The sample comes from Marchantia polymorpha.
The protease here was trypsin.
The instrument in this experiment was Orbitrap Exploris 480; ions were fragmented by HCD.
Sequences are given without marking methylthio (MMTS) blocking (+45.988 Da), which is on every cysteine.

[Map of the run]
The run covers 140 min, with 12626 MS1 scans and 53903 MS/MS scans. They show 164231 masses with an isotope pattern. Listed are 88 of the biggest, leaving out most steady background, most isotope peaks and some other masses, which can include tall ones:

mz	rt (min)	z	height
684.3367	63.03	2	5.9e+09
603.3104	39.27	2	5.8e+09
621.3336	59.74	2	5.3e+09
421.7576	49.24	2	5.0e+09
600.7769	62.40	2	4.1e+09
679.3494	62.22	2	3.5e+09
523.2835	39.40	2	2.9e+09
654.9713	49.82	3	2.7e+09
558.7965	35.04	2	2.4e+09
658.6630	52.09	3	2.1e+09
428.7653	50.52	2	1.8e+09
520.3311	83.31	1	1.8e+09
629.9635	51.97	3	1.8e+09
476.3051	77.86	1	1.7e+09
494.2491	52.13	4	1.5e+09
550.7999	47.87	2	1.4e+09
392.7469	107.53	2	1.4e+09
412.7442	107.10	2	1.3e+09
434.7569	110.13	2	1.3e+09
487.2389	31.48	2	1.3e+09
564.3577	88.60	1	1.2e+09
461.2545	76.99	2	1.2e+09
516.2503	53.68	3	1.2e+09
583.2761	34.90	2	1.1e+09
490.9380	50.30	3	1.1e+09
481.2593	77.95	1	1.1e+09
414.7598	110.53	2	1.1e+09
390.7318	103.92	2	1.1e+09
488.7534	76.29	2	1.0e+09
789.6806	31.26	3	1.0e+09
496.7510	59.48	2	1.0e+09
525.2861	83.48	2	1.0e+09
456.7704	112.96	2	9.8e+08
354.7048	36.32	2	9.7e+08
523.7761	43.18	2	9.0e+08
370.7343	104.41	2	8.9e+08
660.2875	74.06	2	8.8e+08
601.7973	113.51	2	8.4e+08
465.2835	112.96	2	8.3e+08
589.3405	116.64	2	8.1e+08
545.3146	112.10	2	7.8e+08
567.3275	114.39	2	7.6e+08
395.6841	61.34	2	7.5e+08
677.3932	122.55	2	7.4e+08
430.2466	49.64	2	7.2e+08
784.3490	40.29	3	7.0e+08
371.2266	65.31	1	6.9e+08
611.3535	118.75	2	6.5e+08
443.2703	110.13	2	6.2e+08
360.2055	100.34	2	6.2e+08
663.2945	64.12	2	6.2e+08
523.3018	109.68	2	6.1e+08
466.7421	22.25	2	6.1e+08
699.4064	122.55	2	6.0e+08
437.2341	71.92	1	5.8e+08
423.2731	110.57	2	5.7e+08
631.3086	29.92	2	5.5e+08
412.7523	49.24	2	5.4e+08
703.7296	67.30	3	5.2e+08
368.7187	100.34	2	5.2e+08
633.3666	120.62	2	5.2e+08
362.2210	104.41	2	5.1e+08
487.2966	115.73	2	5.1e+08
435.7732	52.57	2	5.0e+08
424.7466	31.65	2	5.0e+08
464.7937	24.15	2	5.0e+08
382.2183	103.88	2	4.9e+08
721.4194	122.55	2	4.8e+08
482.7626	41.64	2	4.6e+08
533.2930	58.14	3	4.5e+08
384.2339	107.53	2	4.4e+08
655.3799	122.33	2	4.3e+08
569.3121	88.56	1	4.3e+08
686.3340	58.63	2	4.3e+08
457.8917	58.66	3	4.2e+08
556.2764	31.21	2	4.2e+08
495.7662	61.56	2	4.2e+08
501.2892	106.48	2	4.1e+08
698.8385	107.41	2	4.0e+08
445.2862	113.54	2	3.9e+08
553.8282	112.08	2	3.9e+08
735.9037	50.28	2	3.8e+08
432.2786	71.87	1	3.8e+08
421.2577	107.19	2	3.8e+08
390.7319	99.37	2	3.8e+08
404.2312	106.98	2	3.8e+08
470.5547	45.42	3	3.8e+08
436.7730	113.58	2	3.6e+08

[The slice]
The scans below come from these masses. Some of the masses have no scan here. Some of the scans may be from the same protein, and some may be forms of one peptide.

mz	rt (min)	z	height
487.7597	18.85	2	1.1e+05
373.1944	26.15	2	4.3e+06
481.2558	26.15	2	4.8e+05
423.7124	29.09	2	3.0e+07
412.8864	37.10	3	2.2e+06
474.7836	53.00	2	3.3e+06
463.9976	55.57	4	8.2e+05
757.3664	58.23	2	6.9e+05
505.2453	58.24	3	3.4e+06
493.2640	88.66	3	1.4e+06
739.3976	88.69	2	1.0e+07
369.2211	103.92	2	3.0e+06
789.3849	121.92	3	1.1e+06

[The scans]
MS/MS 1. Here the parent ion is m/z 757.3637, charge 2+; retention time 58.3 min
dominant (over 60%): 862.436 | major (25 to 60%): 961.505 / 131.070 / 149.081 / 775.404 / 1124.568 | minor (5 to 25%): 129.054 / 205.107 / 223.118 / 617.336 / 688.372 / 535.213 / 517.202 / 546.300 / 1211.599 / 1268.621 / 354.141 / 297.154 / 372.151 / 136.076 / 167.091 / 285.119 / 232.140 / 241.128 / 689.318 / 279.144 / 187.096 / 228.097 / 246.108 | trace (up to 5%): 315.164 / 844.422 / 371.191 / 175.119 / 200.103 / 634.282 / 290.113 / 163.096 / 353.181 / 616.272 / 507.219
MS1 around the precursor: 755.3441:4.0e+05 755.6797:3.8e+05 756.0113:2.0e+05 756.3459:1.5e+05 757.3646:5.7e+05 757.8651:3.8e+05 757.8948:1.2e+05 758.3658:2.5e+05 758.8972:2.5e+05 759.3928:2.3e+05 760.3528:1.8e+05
Best candidate: SGTGSYVSSAASNLGR
Chance of being right: 99%
Protein: Protein kinase domain-containing protein (AXG93_406s1640, A0A176VEG7)
Marked peaks:
136.076: immonium Y
175.119: y1
228.097: b3-H2O
232.140: y2
246.108: b3
285.119: b4-H2O
297.154: internal SNL-H2O
315.164: internal SNL
372.151: b5-H2O
535.213: b6-H2O
546.300: y5
617.336: y6
634.282: b7-H2O
688.372: y7
775.404: y8
844.422: y9-H2O
862.436: y9
961.505: y10
1124.568: y11
1211.599: y12
1268.621: y13

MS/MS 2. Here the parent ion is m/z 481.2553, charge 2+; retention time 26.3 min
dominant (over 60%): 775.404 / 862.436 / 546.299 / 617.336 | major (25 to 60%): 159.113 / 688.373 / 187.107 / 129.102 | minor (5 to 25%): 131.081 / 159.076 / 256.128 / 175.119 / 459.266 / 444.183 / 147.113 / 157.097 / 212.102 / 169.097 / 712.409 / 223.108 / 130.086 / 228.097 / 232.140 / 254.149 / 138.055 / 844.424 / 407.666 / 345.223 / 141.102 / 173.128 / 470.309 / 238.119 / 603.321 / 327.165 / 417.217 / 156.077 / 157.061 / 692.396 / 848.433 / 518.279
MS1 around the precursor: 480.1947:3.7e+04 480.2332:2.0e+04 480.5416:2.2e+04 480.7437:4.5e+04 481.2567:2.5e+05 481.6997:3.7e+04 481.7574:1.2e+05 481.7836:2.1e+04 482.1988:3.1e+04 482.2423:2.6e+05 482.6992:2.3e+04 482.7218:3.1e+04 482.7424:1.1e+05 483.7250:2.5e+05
Against scan 1, the neutral mass is about 552.22 Da lighter. Shared peaks include scan 1's y1, y2, y5, y6, y7, y8 and y9.
Best candidate: VSSAASNLGR
Chance of being right: 99%
Protein: Protein kinase domain-containing protein (AXG93_406s1640, A0A176VEG7)
Marked peaks:
131.081: internal SA-CO
159.076: internal SA
159.113: a2
169.097: b2-H2O
175.119: y1
187.107: b2
232.140: y2
256.128: b3-H2O
327.165: b4-H2O
345.223: y3
459.266: y4
546.299: y5
617.336: y6
688.373: y7
775.404: y8
844.424: y9-H2O
862.436: y9

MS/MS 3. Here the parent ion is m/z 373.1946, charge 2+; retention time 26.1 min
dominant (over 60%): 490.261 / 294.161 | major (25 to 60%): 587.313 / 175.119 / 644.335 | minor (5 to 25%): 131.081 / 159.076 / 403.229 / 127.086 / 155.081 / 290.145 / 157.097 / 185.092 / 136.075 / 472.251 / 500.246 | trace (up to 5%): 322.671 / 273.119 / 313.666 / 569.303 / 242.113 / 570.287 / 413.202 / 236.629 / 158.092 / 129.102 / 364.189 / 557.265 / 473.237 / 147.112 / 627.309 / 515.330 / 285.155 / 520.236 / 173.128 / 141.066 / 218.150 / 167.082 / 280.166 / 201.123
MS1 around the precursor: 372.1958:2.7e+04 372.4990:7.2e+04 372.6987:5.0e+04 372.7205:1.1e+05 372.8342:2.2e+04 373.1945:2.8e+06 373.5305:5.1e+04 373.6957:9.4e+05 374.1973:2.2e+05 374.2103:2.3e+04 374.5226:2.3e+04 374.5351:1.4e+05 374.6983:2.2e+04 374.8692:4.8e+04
Best candidate: TGPSLDR
Chance of being right: 99%
Protein: Protein kinase domain-containing protein (AXG93_406s1640, A0A176VEG7)
Marked peaks:
127.086: internal GP-CO
131.081: a2
141.066: b2-H2O
155.081: internal GP
157.097: internal PS-CO
158.092: y1-NH3
159.076: b2
167.082: internal PS-H2O
173.128: internal SL-CO
175.119: y1
185.092: internal PS
201.123: internal SL
236.629: y4-H2O++
242.113: internal GPS
273.119: y2-NH3
285.155: y5-H2O++
290.145: y2
294.161: y5++
313.666: y6-H2O++
322.671: y6++
364.189: p-H2O++
403.229: y3
413.202: internal PSLD
472.251: y4-H2O
473.237: y4-NH3
490.261: y4
569.303: y5-H2O
570.287: y5-NH3
587.313: y5
627.309: y6-NH3
644.335: y6

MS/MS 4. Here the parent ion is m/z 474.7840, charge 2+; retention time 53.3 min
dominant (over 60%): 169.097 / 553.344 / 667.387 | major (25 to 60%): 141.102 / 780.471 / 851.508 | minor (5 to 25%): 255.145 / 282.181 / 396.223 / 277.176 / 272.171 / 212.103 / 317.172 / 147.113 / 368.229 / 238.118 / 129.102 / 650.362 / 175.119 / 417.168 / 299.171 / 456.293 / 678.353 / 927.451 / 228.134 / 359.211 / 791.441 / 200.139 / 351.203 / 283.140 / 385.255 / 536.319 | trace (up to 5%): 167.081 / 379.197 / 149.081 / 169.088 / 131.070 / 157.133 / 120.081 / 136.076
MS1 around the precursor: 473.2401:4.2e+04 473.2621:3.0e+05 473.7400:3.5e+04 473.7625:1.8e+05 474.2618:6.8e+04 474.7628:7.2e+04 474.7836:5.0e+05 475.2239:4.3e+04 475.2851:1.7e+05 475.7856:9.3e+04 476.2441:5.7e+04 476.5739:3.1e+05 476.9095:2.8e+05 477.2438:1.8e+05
Best candidate: PAINPALPR
Chance of being right: 99%
Protein: Protein kinase domain-containing protein (AXG93_406s1640, A0A176VEG7)
Marked peaks:
141.102: a2
169.097: b2
175.119: y1
200.139: internal IN-CO
212.103: internal NP
228.134: internal IN
255.145: y2-NH3
272.171: y2
277.176: y5++
282.181: b3
283.140: internal NPA
299.171: internal AIN
368.229: y3-NH3
379.197: b4-NH3
385.255: y3
396.223: b4
456.293: y4
536.319: y5-NH3
553.344: y5
650.362: y6-NH3
667.387: y6
780.471: y7
851.508: y8

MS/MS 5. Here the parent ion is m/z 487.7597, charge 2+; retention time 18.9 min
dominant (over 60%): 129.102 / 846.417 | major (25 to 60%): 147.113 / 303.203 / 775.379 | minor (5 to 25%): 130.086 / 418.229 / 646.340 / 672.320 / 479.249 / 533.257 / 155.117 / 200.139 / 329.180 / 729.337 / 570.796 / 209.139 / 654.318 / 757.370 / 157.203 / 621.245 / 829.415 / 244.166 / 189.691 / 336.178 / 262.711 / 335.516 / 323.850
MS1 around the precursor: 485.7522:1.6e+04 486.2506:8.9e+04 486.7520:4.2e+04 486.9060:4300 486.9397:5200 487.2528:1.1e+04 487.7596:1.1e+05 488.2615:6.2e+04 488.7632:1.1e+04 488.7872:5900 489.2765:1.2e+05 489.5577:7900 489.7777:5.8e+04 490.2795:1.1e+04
Best candidate: KAEIDDGVK
Chance of being right: 99%
Protein: Protein kinase domain-containing protein (AXG93_406s1640, A0A176VEG7)
Marked peaks:
129.102: y1-H2O
130.086: y1-NH3
147.113: y1
200.139: b2
303.203: y3
329.180: b3
418.229: y4
479.249: p-NH3++
533.257: y5
646.340: y6
672.320: b6
729.337: b7
757.370: y7-H2O
775.379: y7
846.417: y8

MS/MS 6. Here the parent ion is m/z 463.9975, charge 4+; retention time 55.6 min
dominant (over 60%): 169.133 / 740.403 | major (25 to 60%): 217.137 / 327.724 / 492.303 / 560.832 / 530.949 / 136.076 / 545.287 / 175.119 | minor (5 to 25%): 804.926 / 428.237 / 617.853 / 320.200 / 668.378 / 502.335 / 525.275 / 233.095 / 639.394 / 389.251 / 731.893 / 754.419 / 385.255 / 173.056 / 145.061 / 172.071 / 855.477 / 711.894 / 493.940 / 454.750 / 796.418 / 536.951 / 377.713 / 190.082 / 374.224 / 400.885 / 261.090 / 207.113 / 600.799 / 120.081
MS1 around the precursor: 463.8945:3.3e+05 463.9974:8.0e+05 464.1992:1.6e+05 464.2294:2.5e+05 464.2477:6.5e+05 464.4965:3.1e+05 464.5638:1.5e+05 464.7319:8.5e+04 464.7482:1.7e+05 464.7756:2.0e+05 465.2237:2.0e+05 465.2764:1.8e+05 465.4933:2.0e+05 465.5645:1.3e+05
Best candidate: LMEGSTNHSIELRPLR
Chance of being right: 99%
Protein: Protein kinase domain-containing protein (AXG93_406s1640, A0A176VEG7)
Marked peaks:
145.061: internal GS
175.119: y1
217.137: a2
233.095: internal ME-CO
261.090: internal ME
327.724: y5++
374.224: y9+++
385.255: y3
492.303: y8++
493.940: y13+++
536.951: y14+++
560.832: y9++
617.853: y10++
668.378: y11++
711.894: y12++
731.893: y13-NH3++
740.403: y13++
796.418: y14-NH3++
804.926: y14++

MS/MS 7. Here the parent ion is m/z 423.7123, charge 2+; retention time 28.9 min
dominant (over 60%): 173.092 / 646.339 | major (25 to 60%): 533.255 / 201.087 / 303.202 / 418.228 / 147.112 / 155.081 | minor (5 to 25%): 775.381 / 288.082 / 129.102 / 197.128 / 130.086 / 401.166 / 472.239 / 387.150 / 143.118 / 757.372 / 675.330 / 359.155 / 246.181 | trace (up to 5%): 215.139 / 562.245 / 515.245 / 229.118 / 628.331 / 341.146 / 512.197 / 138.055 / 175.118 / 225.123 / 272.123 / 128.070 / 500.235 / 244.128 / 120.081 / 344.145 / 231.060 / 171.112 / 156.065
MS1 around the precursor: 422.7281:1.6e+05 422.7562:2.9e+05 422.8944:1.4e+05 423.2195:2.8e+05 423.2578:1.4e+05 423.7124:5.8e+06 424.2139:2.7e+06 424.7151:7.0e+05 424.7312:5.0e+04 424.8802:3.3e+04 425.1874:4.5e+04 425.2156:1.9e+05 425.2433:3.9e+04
Compared with scan 5, the neutral mass is about 128.09 Da lighter. Shared peaks include scan 5's y1, y3, y4, y5, y6 and y7. Shifted by that mass: scan 5's b3 to 201.087 (b2 here).
Best candidate: AEIDDGVK
Chance of being right: 99%
Protein: Protein kinase domain-containing protein (AXG93_406s1640, A0A176VEG7)
Marked peaks:
129.102: y1-H2O
130.086: y1-NH3
147.112: y1
173.092: a2
201.087: b2
229.118: internal ID
231.060: internal DD
246.181: y2
272.123: internal DGV
288.082: internal DDG
303.202: y3
344.145: internal IDD
387.150: internal DDGV
401.166: internal IDDG
418.228: y4
515.245: y5-H2O
533.255: y5
628.331: y6-H2O
646.339: y6
757.372: y7-H2O
775.381: y7

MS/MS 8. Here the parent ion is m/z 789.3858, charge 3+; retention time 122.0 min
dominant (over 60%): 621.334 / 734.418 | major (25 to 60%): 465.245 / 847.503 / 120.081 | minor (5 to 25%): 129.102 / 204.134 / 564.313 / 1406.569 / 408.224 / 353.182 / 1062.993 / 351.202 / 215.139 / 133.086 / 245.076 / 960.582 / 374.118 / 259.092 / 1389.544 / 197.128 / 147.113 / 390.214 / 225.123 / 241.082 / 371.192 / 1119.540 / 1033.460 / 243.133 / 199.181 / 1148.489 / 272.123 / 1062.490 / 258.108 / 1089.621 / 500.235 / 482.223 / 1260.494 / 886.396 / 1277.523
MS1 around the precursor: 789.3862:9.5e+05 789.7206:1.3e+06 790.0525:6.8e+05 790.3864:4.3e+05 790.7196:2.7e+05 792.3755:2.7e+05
Best candidate: ELQEGTNNFDEELLLGVGGFGK
Chance of being right: 99%
Protein: Protein kinase domain-containing protein (AXG93_406s1640, A0A176VEG7)
Marked peaks:
120.081: immonium F
129.102: y1-H2O
147.113: y1
204.134: y2
215.139: a2
225.123: b2-H2O
241.082: internal EE-H2O
243.133: b2
245.076: internal DE
258.108: internal QE
259.092: internal EE
351.202: y3
353.182: b3-H2O
371.192: b3
374.118: internal DEE
390.214: y4-H2O
408.224: y4
465.245: y5
482.223: b4-H2O
500.235: b4
564.313: y6
621.334: y7
734.418: y8
847.503: y9
886.396: b8
960.582: y10
1033.460: b9
1089.621: y11
1148.489: b10
1260.494: b11-NH3
1277.523: b11
1389.544: b12-NH3
1406.569: b12

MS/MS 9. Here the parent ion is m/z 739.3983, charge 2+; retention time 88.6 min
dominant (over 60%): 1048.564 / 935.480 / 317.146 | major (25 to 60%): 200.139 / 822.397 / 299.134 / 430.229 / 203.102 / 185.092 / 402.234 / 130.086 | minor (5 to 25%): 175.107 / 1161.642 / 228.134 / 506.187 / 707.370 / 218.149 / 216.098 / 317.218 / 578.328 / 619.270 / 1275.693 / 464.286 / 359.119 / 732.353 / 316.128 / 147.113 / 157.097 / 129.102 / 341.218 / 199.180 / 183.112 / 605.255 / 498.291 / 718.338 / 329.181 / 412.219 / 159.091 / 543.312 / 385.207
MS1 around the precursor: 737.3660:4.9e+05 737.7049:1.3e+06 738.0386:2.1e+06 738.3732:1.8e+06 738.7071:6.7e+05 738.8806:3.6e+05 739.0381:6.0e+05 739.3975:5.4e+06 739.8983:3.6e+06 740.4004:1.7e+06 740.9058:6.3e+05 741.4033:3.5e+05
Best candidate: TTNILLDENFVAK
Chance of being right: 99%
Protein: Protein kinase domain-containing protein (AXG93_406s1640, A0A176VEG7)
Marked peaks:
129.102: y1-H2O
130.086: y1-NH3
147.113: y1
175.107: a2
185.092: b2-H2O
200.139: y2-H2O
203.102: b2
216.098: internal TN
218.149: y2
228.134: internal NI
299.134: b3-H2O
317.146: b3
317.218: y3
329.181: internal TNI
341.218: internal NIL
359.119: internal DEN
402.234: a4
412.219: b4-H2O
430.229: b4
464.286: y4
506.187: internal DENF
543.312: b5
578.328: y5
707.370: y6
822.397: y7
935.480: y8
1048.564: y9
1161.642: y10
1275.693: y11

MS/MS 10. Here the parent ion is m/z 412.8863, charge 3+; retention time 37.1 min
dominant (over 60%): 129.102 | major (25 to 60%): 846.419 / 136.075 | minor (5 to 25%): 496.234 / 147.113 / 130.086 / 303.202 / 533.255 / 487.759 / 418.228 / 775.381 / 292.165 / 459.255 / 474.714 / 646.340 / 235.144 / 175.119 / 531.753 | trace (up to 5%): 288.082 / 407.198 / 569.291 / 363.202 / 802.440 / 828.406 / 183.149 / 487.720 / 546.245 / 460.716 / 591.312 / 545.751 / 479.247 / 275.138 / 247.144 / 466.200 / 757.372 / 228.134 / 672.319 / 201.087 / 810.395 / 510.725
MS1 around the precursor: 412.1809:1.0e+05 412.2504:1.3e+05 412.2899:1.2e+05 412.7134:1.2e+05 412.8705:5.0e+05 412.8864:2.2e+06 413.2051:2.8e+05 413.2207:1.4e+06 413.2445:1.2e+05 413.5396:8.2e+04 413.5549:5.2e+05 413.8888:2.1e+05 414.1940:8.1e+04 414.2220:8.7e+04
Against scan 5, the neutral mass is about 262.13 Da heavier. The peaks in common include that scan's y1, y3, y4, y5, y6, y7 and y8. Shifted by that mass: that scan's b3 to 591.312 (b5 here).
Best candidate: VYKAEIDDGVK
Chance of being right: 99%
Protein: Protein kinase domain-containing protein (AXG93_406s1640, A0A176VEG7)
Marked peaks:
129.102: y1-H2O
130.086: y1-NH3
136.075: immonium Y
147.113: y1
201.087: internal AE
235.144: a2
288.082: internal DDG
292.165: internal YK
303.202: y3
363.202: internal YKA
418.228: y4
479.247: y9-NH3++
487.759: y9++
496.234: b9++
533.255: y5
569.291: y10++
591.312: b5
646.340: y6
757.372: y7-H2O
775.381: y7
828.406: y8-H2O
846.419: y8

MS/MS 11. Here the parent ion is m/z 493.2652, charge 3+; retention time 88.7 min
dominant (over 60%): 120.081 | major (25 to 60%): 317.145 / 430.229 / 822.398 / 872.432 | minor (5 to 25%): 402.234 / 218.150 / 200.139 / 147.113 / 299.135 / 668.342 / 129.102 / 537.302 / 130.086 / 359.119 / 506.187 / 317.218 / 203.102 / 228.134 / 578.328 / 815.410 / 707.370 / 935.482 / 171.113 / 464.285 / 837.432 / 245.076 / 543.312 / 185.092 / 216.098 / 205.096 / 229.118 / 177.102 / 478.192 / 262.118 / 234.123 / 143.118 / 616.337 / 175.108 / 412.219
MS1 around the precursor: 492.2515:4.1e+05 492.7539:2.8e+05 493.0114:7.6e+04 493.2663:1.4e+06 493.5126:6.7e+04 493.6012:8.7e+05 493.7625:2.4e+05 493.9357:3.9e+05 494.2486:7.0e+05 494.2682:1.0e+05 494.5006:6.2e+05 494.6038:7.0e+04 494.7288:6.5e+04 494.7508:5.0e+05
The same neutral mass as scan 9, at another charge and at about the same time. Recurring here: that scan's y1, y2, y3, y4, y5, y6, y7 and y8.
Best candidate: TTNILLDENFVAK
Chance of being right: 99%
Protein: Protein kinase domain-containing protein (AXG93_406s1640, A0A176VEG7)
Marked peaks:
120.081: immonium F
129.102: y1-H2O
130.086: y1-NH3
143.118: internal VA-CO
147.113: y1
171.113: internal VA
175.108: a2
185.092: b2-H2O
200.139: y2-H2O
203.102: b2
216.098: internal TN
218.150: y2
228.134: internal NI
229.118: internal LD
234.123: internal NF-CO
245.076: internal DE
262.118: internal NF
299.135: b3-H2O
317.145: b3
317.218: y3
359.119: internal DEN
402.234: a4
412.219: b4-H2O
430.229: b4
464.285: y4
506.187: internal DENF
543.312: b5
578.328: y5
707.370: y6
822.398: y7
935.482: y8

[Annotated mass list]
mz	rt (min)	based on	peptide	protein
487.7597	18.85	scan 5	KAEIDDGVK	Protein kinase domain-containing protein (A0A176VEG7)
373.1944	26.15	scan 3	TGPSLDR	Protein kinase domain-containing protein (A0A176VEG7)
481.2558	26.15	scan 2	VSSAASNLGR	Protein kinase domain-containing protein (A0A176VEG7)
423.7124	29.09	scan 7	AEIDDGVK	Protein kinase domain-containing protein (A0A176VEG7)
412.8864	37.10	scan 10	VYKAEIDDGVK	Protein kinase domain-containing protein (A0A176VEG7)
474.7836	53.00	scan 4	PAINPALPR	Protein kinase domain-containing protein (A0A176VEG7)
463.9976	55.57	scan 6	LMEGSTNHSIELRPLR	Protein kinase domain-containing protein (A0A176VEG7)
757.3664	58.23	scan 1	SGTGSYVSSAASNLGR	Protein kinase domain-containing protein (A0A176VEG7)
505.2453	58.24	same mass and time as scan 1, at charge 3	SGTGSYVSSAASNLGR	Protein kinase domain-containing protein (A0A176VEG7)
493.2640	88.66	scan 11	TTNILLDENFVAK	Protein kinase domain-containing protein (A0A176VEG7)
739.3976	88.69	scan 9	TTNILLDENFVAK	Protein kinase domain-containing protein (A0A176VEG7)
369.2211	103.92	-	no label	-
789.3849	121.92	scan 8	ELQEGTNNFDEELLLGVGGFGK	Protein kinase domain-containing protein (A0A176VEG7)

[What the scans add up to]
- Scans 1, 2, 3, 4, 5, 6, 7, 8, 9, 10 and 11: 10 peptides of Protein kinase domain-containing protein (AXG93_406s1640, A0A176VEG7). These scans cover residues 525-540, 546-578, 681-693, 702-708, 753-761 and 839-854 of its 958 residues.